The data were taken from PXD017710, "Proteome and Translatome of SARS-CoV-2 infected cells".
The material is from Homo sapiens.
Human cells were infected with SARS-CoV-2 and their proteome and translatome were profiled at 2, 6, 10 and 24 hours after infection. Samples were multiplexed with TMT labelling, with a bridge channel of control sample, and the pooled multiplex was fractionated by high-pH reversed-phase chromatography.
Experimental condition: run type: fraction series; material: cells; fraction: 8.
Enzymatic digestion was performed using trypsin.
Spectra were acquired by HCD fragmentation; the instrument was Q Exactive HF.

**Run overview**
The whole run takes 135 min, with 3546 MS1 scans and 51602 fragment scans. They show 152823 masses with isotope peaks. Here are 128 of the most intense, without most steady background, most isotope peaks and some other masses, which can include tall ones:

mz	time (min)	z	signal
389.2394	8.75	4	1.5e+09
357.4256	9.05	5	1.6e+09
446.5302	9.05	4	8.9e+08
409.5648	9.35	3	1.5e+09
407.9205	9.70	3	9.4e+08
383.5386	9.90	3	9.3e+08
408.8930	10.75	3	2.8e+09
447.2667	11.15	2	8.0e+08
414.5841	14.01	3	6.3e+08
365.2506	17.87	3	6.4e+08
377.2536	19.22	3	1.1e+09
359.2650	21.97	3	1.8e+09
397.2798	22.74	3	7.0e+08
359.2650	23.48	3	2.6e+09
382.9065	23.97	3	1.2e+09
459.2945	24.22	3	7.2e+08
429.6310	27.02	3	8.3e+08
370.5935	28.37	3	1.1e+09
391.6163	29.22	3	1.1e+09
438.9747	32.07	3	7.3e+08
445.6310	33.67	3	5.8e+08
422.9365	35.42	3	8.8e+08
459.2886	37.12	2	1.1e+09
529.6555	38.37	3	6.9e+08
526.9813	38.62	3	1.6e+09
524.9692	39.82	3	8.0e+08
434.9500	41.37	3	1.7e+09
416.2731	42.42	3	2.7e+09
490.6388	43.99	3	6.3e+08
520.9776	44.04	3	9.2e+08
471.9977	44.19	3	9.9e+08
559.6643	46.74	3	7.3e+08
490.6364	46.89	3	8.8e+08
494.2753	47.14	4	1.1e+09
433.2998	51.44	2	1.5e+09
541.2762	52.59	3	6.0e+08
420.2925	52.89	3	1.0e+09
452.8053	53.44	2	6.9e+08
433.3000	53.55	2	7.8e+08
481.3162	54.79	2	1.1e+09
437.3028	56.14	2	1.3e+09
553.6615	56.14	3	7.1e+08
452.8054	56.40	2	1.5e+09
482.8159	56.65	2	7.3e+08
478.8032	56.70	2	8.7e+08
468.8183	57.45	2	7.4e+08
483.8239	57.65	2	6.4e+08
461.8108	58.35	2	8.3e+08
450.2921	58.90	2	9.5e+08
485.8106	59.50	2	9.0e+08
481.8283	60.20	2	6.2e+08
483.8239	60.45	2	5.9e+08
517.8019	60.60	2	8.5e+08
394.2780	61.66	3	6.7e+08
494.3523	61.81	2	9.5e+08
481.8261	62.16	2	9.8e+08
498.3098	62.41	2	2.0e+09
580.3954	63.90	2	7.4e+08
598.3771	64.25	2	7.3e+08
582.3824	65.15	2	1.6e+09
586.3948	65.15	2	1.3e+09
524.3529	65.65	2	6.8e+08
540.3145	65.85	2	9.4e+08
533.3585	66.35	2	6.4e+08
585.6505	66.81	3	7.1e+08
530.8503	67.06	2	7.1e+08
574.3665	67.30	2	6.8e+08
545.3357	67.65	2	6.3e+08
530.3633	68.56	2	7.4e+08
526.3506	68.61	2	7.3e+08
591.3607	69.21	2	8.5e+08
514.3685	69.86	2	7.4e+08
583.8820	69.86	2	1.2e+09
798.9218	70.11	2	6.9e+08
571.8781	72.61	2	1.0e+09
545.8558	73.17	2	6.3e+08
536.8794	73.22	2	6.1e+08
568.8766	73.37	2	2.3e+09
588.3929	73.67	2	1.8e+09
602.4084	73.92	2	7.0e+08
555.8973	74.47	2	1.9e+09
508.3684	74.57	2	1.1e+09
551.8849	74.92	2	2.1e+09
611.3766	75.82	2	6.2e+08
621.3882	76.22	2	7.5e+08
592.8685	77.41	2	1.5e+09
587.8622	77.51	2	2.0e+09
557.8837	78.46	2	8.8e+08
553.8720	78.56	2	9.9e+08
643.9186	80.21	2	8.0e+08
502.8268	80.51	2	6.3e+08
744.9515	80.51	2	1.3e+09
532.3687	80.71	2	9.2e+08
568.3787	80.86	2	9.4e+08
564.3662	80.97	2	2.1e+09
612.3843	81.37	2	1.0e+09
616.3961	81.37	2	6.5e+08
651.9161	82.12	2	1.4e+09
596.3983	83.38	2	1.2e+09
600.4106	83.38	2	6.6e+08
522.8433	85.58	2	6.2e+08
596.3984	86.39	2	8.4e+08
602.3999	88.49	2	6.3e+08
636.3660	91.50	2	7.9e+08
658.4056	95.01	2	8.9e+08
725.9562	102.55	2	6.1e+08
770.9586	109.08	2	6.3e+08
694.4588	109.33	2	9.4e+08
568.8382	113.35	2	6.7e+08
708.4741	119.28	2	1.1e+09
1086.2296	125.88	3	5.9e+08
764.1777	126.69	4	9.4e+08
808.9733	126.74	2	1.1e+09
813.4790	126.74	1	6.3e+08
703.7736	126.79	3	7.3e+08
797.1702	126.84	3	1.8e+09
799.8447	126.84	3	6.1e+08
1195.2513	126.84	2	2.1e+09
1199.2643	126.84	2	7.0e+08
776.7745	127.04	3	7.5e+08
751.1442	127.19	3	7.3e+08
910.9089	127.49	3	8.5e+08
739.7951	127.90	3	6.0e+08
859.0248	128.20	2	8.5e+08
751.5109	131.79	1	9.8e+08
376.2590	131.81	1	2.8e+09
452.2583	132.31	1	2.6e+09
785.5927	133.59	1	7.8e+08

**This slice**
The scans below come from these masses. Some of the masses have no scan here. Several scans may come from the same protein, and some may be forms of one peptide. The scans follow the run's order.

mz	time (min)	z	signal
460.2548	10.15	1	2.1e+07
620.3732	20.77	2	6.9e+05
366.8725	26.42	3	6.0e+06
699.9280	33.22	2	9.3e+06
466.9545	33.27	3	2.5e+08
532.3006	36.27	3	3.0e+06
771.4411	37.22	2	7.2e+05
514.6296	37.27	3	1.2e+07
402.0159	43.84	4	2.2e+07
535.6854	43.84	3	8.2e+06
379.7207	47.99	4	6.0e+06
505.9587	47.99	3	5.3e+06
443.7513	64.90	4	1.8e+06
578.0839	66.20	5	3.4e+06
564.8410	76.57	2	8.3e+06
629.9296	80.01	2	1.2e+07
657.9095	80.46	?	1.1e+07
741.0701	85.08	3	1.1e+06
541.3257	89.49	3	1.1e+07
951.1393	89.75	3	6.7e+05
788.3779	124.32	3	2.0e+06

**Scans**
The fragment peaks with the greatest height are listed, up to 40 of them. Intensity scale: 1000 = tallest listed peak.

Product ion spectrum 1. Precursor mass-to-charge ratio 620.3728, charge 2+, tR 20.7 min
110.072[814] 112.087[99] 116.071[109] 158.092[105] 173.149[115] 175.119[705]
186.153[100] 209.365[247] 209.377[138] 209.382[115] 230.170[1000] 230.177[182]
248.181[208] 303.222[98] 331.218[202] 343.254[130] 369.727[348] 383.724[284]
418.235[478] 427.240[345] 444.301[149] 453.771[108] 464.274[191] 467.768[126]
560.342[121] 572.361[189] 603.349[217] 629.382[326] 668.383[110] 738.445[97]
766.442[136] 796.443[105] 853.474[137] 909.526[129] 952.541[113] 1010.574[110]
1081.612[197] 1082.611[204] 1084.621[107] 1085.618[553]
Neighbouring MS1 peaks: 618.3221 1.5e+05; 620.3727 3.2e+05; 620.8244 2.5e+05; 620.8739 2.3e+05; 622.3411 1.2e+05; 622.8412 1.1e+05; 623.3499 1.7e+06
Sequence: [TMT6plex]-TLQGHSVIR (0.99)
Protein: Transcriptional repressor p66-beta (GATAD2B, Q8WXI9)
Peak assignments:
Imm-H: 110.072
Imm-R-NH3: 112.087
y1-NH3: 158.092
y1: 175.119
tag ion: 230.170
a1: 303.222
b1: 331.218
b5(2+): 383.724
b6-H2O(2+): 418.235
b6(2+): 427.240
b2: 444.301
b7-H2O(2+): 467.768
b3: 572.361
b4: 629.382
y6: 668.383
a5: 738.445
b5: 766.442
y7: 796.443
b6: 853.474
y8: 909.526
b7: 952.541

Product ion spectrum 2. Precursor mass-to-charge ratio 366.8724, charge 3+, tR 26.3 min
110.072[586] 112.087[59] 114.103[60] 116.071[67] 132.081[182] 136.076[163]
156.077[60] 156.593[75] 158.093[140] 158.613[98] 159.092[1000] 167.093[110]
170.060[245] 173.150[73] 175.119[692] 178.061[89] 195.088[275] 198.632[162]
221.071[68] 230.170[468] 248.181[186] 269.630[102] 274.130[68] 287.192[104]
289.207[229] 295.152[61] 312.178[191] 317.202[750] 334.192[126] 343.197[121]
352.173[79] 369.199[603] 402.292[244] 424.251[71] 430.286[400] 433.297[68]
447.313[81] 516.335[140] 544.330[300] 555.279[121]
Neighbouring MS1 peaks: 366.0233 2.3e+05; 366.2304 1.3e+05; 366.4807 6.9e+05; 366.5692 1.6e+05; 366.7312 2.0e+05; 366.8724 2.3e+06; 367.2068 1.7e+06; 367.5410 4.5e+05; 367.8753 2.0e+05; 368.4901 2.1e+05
Sequence: [TMT6plex]-SLNWGHR (0.99)
Protein: Thioredoxin reductase 2, mitochondrial (TXNRD2, Q9NNW7)
Peak assignments:
Imm-H: 110.072
Imm-R-NH3: 112.087
y2(2+): 156.593
y1-NH3: 158.093
Imm-W: 159.092
int GH-CO: 167.093
y1: 175.119
int GH: 195.088
tag ion: 230.170
y4-NH3(2+): 269.630
a1: 289.207
y2-NH3: 295.152
y2: 312.178
b1: 317.202
y3-NH3: 352.173
y3: 369.199
a2: 402.292
b2: 430.286
a3: 516.335
b3: 544.330
y4: 555.279

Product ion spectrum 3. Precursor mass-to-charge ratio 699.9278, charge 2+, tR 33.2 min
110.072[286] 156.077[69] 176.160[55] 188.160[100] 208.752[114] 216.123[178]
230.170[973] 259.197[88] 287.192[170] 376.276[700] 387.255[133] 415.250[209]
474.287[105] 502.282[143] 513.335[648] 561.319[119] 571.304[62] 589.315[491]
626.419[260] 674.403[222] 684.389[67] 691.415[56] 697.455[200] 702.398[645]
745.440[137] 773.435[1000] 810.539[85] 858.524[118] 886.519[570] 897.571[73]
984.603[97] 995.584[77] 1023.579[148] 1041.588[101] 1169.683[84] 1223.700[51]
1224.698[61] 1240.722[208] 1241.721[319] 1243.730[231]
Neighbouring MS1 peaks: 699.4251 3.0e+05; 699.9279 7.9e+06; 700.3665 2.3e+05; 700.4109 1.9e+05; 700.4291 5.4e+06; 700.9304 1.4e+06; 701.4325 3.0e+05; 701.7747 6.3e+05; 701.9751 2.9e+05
Sequence: [TMT6plex]-GQSSLALHK[TMT6plex] (0.99)
Protein: Ras-related protein Ral-B (RALB, P11234)
Peak assignments:
Imm-H: 110.072
tag ion: 230.170
a1: 259.197
b1: 287.192
y1: 376.276
a2: 387.255
b2: 415.250
a3: 474.287
b3: 502.282
y2: 513.335
a4: 561.319
b4-H2O: 571.304
b4: 589.315
y3: 626.419
a5: 674.403
b5-H2O: 684.389
parent-NH3(2+): 691.415
y4: 697.455
b5: 702.398
a6: 745.440
b6: 773.435
y5: 810.539
a7: 858.524
b7: 886.519
y6: 897.571
y7: 984.603
a8: 995.584
b8: 1023.579

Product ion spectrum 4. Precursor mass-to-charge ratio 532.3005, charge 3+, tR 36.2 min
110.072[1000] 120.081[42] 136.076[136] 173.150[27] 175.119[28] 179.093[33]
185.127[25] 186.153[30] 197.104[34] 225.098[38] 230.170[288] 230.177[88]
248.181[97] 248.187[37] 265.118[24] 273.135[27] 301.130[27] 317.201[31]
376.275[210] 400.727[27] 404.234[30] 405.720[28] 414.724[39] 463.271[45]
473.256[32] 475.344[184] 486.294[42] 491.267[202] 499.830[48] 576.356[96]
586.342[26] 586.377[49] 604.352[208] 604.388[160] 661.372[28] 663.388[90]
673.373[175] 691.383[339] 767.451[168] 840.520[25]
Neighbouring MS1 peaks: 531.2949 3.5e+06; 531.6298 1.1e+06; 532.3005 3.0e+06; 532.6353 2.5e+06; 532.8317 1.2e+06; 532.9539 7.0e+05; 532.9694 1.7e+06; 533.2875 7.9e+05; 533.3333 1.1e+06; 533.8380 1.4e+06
Sequence: [TMT6plex]-SSSLSHYEVK[TMT6plex] (0.99)
Protein: Integrin alpha-11 (ITGA11, Q9UKX5)
Peak assignments:
Imm-H: 110.072
Imm-Y: 136.076
int SH-CO: 197.104
int SH: 225.098
tag ion: 230.170
int HY-CO: 273.135
int HY: 301.130
b1: 317.201
y1: 376.275
b2: 404.234
b6-H2O(2+): 405.720
b6(2+): 414.724
a3: 463.271
b3-H2O: 473.256
y2: 475.344
b3: 491.267
a4: 576.356
b4-H2O: 586.342
y3-H2O: 586.377
b4: 604.352
y3: 604.388
a5: 663.388
b5-H2O: 673.373
b5: 691.383
y4: 767.451

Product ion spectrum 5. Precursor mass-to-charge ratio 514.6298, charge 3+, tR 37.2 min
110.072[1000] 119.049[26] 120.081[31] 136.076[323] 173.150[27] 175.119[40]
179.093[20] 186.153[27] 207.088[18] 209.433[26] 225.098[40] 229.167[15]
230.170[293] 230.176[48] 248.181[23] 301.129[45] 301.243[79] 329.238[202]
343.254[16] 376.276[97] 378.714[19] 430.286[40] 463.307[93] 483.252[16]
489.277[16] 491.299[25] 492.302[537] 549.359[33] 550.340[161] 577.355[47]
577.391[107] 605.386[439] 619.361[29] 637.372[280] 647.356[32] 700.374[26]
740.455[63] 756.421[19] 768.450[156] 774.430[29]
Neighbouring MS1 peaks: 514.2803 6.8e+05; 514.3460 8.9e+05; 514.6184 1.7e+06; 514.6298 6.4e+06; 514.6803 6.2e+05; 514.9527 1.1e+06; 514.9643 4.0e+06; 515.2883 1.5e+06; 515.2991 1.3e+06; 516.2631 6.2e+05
Sequence: [TMT6plex]-VYIYHSSSK[TMT6plex] (0.99)
Protein: Integrin alpha-3 (ITGA3, P26006)
Peak assignments:
Imm-H: 110.072
Imm-Y: 136.076
int HS-H2O: 207.088
int HS: 225.098
tag ion: 230.170
int YH: 301.129
a1: 301.243
b1: 329.238
y1: 376.276
y5-H2O(2+): 378.714
y2: 463.307
b2: 492.302
y3: 550.340
a3: 577.391
b3: 605.386
y4-H2O: 619.361
y4: 637.372
a4: 740.455
y5-H2O: 756.421
b4: 768.450
y5: 774.430

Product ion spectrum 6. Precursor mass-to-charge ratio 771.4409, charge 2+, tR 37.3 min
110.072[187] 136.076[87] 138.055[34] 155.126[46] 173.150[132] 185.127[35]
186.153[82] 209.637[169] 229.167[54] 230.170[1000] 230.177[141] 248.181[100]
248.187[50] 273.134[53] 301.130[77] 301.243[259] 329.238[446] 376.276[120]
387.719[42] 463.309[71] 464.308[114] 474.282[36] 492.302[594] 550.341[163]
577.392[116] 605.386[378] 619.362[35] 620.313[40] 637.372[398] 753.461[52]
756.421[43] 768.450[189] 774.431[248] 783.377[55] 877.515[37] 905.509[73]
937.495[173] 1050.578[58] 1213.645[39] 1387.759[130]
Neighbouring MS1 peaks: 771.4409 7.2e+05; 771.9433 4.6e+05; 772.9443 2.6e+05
The same neutral mass as scan 5, in a different charge state and at about the same time. Shared peaks include scan 5's b2, b3, b4, y1, y2, y3, y4 and y5.
Sequence: [TMT6plex]-VYIYHSSSK[TMT6plex] (0.99)
Protein: Integrin alpha-3 (ITGA3, P26006)
Peak assignments:
Imm-H: 110.072
Imm-Y: 136.076
tag ion: 230.170
int YH-CO: 273.134
int YH: 301.130
a1: 301.243
b1: 329.238
y1: 376.276
y5(2+): 387.719
y2: 463.309
a2: 464.308
b2: 492.302
y3: 550.341
a3: 577.392
b3: 605.386
y4-H2O: 619.362
y4: 637.372
y5-H2O: 756.421
b4: 768.450
y5: 774.431
a5: 877.515
b5: 905.509
y6: 937.495
y7: 1050.578
y8: 1213.645

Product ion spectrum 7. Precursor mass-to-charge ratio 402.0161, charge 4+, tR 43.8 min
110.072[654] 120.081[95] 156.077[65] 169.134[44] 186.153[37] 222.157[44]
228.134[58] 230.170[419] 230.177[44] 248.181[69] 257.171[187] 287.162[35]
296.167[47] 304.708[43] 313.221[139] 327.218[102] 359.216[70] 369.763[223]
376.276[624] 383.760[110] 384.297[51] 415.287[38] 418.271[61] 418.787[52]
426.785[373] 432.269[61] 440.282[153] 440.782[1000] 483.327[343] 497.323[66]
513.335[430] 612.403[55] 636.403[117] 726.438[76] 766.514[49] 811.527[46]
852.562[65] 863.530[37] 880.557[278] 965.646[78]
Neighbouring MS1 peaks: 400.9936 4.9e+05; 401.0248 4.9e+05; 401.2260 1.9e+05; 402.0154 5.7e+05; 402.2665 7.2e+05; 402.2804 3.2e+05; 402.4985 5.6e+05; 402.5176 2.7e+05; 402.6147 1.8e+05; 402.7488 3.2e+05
Sequence: [TMT6plex]-ARPVINIVHK[TMT6plex] (0.99)
Protein: Integrin alpha-3 (ITGA3, P26006)
Peak assignments:
Imm-H: 110.072
int IN: 228.134
tag ion: 230.170
y2(2+): 257.171
b4(2+): 327.218
y1: 376.276
b5(2+): 383.760
b6-NH3(2+): 432.269
b2-NH3: 440.282
b6(2+): 440.782
b7(2+): 497.323
y2: 513.335
y3: 612.403
b4-NH3: 636.403
b5: 766.514
a6: 852.562
b6-NH3: 863.530
b6: 880.557

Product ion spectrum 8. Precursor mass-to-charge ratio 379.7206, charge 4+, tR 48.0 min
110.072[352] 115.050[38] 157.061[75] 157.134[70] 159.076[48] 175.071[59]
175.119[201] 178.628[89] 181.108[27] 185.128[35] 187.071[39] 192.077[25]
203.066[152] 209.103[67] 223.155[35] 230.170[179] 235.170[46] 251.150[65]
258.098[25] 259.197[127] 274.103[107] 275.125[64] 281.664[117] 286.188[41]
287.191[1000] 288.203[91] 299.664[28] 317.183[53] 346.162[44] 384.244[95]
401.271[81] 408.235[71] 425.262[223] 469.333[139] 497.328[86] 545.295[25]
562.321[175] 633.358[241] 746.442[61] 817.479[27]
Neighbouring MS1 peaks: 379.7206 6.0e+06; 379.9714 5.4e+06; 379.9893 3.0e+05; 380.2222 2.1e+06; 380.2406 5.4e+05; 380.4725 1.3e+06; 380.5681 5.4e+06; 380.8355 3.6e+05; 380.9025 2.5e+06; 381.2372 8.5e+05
Sequence: [TMT6plex]-GPISDALAHHLR (0.99)
Protein: Activity-dependent neuroprotector homeobox protein (ADNP, Q9H2P0)
Peak assignments:
Imm-H: 110.072
int AL-CO: 157.134
int DA-CO: 159.076
int SD-CO: 175.071
y1: 175.119
int AH-CO: 181.108
int AL: 185.128
int DA: 187.071
int SD: 203.066
int AH: 209.103
int HL-CO: 223.155
tag ion: 230.170
int HL: 251.150
a1: 259.197
int SDA: 274.103
int HH: 275.125
y4(2+): 281.664
b1: 287.191
y2: 288.203
y5(2+): 317.183
int AHH: 346.162
b2: 384.244
y3-NH3: 408.235
y3: 425.262
a3: 469.333
b3: 497.328
y4-NH3: 545.295
y4: 562.321
y5: 633.358
y6: 746.442
y7: 817.479

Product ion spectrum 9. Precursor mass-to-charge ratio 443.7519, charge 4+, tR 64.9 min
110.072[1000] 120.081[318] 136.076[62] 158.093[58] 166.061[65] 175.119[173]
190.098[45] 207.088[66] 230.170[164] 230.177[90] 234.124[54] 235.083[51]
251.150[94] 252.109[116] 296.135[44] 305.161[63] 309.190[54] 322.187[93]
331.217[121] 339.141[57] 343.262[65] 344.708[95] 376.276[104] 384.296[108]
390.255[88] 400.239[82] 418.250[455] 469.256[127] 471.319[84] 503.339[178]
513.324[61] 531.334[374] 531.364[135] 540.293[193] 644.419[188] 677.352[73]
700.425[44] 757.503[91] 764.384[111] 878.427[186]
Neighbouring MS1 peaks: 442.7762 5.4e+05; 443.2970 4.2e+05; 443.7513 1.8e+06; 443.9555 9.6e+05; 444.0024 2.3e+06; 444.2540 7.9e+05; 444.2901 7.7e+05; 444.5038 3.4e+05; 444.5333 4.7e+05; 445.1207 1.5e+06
Sequence: [TMT6plex]-TSLLLHNSHAFFR (0.99)
Protein: Fanconi anemia group D2 protein (FANCD2, Q9BXW9)
Peak assignments:
Imm-H: 110.072
Imm-F: 120.081
y1-NH3: 158.093
y1: 175.119
tag ion: 230.170
int LH: 251.150
int HN: 252.109
int SHA: 296.135
y2-NH3: 305.161
y2: 322.187
b1: 331.217
int HNS: 339.141
a2: 390.255
b2-H2O: 400.239
b2: 418.250
y3: 469.256
a3: 503.339
b3-H2O: 513.324
b3: 531.334
y4: 540.293
b4: 644.419
y5: 677.352
b5: 757.503
y6: 764.384
y7: 878.427

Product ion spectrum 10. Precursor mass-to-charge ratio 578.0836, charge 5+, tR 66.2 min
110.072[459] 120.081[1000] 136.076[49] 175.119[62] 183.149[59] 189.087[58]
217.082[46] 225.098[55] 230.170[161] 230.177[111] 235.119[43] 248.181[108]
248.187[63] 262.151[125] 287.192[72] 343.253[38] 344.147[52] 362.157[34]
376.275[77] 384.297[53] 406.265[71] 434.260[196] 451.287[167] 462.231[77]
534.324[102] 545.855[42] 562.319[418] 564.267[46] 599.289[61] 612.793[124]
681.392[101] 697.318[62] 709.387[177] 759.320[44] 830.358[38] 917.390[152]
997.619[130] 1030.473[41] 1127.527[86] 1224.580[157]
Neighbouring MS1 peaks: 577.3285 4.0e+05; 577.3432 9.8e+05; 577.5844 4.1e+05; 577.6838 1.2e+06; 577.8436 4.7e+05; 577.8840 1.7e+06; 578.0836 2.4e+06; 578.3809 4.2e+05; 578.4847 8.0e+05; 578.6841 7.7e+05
Sequence: [TMT6plex]-GFQFFSEQVSHHPPISAC[Carbamidomethyl]HAESR via the M+2 peak (0.99)
Protein: Oxysterol-binding protein-related protein 3 (OSBPL3, Q9H4L5)
Peak assignments:
Imm-H: 110.072
Imm-F: 120.081
y1: 175.119
int SE-CO: 189.087
int SE: 217.082
int SH: 225.098
tag ion: 230.170
int HP: 235.119
y2: 262.151
b1: 287.192
int SHH-H2O: 344.147
int SHH: 362.157
a2: 406.265
b2: 434.260
y4: 462.231
a3: 534.324
b3: 562.319
y10(2+): 564.267
y5: 599.289
y11(2+): 612.793
a4: 681.392
b4: 709.387
y6: 759.320
y7: 830.358
y8: 917.390
y9: 1030.473
y10: 1127.527
y11: 1224.580

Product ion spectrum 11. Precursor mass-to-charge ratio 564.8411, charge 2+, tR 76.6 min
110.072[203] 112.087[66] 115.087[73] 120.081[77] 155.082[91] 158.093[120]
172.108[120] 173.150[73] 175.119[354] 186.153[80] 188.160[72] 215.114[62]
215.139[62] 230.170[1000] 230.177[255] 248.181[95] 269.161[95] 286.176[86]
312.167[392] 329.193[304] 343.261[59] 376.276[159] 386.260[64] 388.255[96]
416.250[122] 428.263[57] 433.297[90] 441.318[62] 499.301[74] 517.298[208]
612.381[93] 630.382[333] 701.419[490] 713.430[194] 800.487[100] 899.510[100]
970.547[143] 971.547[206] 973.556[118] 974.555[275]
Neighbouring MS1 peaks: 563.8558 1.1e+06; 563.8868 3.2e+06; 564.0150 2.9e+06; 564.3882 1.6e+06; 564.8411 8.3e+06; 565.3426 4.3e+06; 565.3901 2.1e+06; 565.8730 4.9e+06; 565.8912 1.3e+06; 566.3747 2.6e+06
Sequence: [TMT6plex]-WTLAVPGR (0.99)
Protein: Guanine nucleotide-binding protein subunit beta-like protein 1 (GNB1L, Q9BYB4)
Peak assignments:
Imm-R-NH3: 112.087
int PG: 155.082
y1-NH3: 158.093
y1: 175.119
y2-NH3: 215.114
int TL: 215.139
tag ion: 230.170
int TLA: 286.176
y3-NH3: 312.167
y3: 329.193
a1: 388.255
b1: 416.250
y4: 428.263
y5: 499.301
b2: 517.298
y6: 612.381
b3: 630.382
b4: 701.419
y7: 713.430
b5: 800.487

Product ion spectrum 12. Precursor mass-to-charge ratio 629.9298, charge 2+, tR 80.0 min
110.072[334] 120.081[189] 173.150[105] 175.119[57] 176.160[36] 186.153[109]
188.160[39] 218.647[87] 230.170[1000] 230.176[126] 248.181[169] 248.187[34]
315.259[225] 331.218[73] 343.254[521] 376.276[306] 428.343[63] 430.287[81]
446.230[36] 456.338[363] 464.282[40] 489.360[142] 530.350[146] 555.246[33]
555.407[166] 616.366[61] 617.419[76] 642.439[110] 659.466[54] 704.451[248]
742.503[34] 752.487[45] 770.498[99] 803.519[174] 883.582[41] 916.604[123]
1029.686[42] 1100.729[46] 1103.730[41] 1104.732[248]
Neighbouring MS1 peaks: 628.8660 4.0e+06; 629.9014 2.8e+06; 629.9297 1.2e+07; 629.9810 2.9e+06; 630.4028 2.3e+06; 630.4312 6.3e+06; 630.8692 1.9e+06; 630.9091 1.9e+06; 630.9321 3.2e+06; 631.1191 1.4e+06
Sequence: [TMT6plex]-LIVSQLK[TMT6plex] (0.99)
Protein: Fanconi anemia group D2 protein (FANCD2, Q9BXW9)
Peak assignments:
tag ion: 230.170
a1: 315.259
b1: 343.254
y1: 376.276
a2: 428.343
b2: 456.338
y2: 489.360
b3: 555.407
y3: 617.419
b4: 642.439
y4: 704.451
a5: 742.503
b5-H2O: 752.487
b5: 770.498
y5: 803.519
b6: 883.582
y6: 916.604

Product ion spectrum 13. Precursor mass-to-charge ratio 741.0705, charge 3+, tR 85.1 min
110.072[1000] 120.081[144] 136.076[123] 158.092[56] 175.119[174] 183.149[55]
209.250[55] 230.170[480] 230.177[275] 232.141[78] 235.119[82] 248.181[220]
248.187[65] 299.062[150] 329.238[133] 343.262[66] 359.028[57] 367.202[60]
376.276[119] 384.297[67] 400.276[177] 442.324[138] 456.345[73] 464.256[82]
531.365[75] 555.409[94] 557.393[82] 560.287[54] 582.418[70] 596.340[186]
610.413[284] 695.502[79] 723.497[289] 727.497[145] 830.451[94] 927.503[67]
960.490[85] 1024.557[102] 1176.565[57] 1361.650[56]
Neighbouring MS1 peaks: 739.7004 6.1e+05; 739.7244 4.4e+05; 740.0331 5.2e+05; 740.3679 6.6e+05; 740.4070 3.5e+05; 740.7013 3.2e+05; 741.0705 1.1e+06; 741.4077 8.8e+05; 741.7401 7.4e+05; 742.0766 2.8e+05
Sequence: [TMT6plex]-VAPLLHANSESGVAVWEGR (0.99)
Protein: Kelch-like protein 36 (KLHL36, Q8N4N3)
Peak assignments:
Imm-H: 110.072
y1-NH3: 158.092
y1: 175.119
tag ion: 230.170
y2: 232.141
b1: 329.238
b2: 400.276
a4: 582.418
b4: 610.413
a5: 695.502
b5: 723.497
y9: 960.490
y11: 1176.565
y13: 1361.650

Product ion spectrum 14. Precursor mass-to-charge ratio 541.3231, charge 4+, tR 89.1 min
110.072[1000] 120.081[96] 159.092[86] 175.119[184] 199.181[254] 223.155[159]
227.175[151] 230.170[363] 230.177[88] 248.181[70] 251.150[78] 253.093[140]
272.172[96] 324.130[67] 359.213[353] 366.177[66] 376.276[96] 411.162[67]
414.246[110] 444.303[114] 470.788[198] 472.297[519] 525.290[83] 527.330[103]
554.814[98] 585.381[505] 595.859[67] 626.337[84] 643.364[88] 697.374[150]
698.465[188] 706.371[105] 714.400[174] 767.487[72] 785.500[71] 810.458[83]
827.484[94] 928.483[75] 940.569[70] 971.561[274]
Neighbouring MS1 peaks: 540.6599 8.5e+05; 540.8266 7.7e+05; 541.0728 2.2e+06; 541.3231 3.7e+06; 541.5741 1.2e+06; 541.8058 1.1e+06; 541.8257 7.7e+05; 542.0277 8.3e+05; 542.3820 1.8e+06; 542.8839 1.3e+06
Sequence: [TMT6plex]-EILLSADHIIIATGGRPR via the M+1 peak (0.99)
Protein: Thioredoxin reductase 2, mitochondrial (TXNRD2, Q9NNW7)
Peak assignments:
Imm-H: 110.072
y1: 175.119
int IL-CO: 199.181
int HI-CO: 223.155
int IL: 227.175
tag ion: 230.170
int HI: 251.150
int DH: 253.093
y2: 272.172
int ADH: 324.130
b1: 359.213
int DHI: 366.177
int SADH: 411.162
y8(2+): 414.246
a2: 444.303
y9(2+): 470.788
b2: 472.297
y5-NH3: 525.290
y10(2+): 527.330
b8(2+): 554.814
b3: 585.381
y11(2+): 595.859
y6-NH3: 626.337
y6: 643.364
y7-NH3: 697.374
b4: 698.465
y7: 714.400
b5-H2O: 767.487
b5: 785.500
y8-NH3: 810.458
y8: 827.484
y9: 940.569
b7: 971.561

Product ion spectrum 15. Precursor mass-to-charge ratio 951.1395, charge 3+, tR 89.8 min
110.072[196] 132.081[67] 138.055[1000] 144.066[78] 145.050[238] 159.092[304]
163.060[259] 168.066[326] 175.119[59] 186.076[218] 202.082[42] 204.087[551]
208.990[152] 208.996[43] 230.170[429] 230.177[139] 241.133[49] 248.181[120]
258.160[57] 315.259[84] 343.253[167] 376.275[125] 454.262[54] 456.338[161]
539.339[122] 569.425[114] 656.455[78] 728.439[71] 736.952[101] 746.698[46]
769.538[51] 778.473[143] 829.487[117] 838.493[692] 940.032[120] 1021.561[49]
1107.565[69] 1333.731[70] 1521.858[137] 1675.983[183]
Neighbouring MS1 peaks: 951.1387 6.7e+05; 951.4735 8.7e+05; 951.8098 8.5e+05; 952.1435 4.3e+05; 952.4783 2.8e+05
Sequence: [TMT6plex]-LLLSINVTNTR with an N-glycan of about 1379 Da, composition not settled (0.90)
Protein: Integrin alpha-3 (ITGA3, P26006)
Peak assignments:
HexNAc fragment: 138.055
HexNAc fragment: 144.066
HexNAc-2H2O: 168.066
y1: 175.119
HexNAc-H2O: 186.076
HexNAc: 204.087
tag ion: 230.170
a1: 315.259
b1: 343.253
b2: 456.338
b3: 569.425
b4: 656.455
Y0(2+): 736.952
b5: 769.538
Y1(2+): 838.493
Y2(2+): 940.032
Y1: 1675.983

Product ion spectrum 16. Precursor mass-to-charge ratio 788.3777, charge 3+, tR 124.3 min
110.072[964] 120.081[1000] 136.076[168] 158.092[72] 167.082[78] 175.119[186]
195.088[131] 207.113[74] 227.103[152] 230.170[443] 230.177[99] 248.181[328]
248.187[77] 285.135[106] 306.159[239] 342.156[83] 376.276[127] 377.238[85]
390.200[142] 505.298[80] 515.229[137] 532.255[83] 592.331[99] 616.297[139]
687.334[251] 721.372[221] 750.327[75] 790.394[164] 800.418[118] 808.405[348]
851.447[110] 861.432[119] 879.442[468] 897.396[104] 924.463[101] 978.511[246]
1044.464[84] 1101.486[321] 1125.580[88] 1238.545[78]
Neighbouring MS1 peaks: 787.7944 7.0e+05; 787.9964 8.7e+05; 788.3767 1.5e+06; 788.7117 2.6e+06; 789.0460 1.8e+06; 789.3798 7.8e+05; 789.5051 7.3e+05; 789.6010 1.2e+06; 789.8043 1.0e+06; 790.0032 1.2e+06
Sequence: [TMT6plex]-FAGSESAVFHGFFSMPEMR (0.99)
Protein: Integrin alpha-3 (ITGA3, P26006)
Peak assignments:
Imm-H: 110.072
Imm-F: 120.081
y1-NH3: 158.092
y1: 175.119
int HG: 195.088
int PE: 227.103
tag ion: 230.170
int FH: 285.135
y2: 306.159
int FHG: 342.156
b1: 377.238
b3: 505.298
y4-NH3: 515.229
y4: 532.255
b4: 592.331
b5: 721.372
y6: 750.327
b6-H2O: 790.394
b6: 808.405
a7: 851.447
b7-H2O: 861.432
b7: 879.442
y7: 897.396
b8: 978.511
y8: 1044.464
y9: 1101.486
b9: 1125.580
y10: 1238.545

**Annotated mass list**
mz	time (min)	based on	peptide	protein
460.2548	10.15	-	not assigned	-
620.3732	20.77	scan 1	[TMT6plex]-TLQGHSVIR	GATAD2B
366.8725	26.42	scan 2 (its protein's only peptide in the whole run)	[TMT6plex]-SLNWGHR	TXNRD2 (rests on one peptide)
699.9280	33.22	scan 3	[TMT6plex]-GQSSLALHK[TMT6plex]	RALB
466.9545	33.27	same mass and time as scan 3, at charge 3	[TMT6plex]-GQSSLALHK[TMT6plex]	RALB
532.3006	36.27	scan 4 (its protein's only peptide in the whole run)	[TMT6plex]-SSSLSHYEVK[TMT6plex]	ITGA11 (rests on one peptide)
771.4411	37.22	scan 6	[TMT6plex]-VYIYHSSSK[TMT6plex]	ITGA3
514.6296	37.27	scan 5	[TMT6plex]-VYIYHSSSK[TMT6plex]	ITGA3
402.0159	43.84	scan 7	[TMT6plex]-ARPVINIVHK[TMT6plex]	ITGA3
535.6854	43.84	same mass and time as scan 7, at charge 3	[TMT6plex]-ARPVINIVHK[TMT6plex]	ITGA3
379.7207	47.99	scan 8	[TMT6plex]-GPISDALAHHLR	ADNP
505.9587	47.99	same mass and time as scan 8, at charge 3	[TMT6plex]-GPISDALAHHLR	ADNP
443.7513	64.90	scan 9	[TMT6plex]-TSLLLHNSHAFFR	FANCD2
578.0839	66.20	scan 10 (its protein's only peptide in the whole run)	[TMT6plex]-GFQFFSEQVSHHPPISAC[Carbamidomethyl]HAESR via the M+2 peak	OSBPL3 (rests on one peptide)
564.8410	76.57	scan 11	[TMT6plex]-WTLAVPGR	GNB1L
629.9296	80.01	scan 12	[TMT6plex]-LIVSQLK[TMT6plex]	FANCD2
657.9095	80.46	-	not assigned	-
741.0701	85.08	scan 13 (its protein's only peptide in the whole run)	[TMT6plex]-VAPLLHANSESGVAVWEGR	KLHL36 (rests on one peptide)
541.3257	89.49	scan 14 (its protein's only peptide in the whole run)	[TMT6plex]-EILLSADHIIIATGGRPR via the M+1 peak	TXNRD2 (rests on one peptide)
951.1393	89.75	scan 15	[TMT6plex]-LLLSINVTNTR plus an N-glycan near 1379 Da; its composition is open	ITGA3
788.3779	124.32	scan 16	[TMT6plex]-FAGSESAVFHGFFSMPEMR	ITGA3

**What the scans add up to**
- Scans 2 and 14: 2 peptides of Thioredoxin reductase 2, mitochondrial (TXNRD2, Q9NNW7). These scans cover residues 138-144 and 176-193 of its 524 residues.
- Scans 5, 6, 7, 15 and 16: 4 peptides of Integrin alpha-3 (ITGA3, P26006). These scans cover residues 399-407, 462-471, 531-549 and 651-661 of its 1051 residues.
- Scans 9 and 12: 2 peptides of Fanconi anemia group D2 protein (FANCD2, Q9BXW9). These scans cover residues 175-181 and 914-926 of its 1451 residues.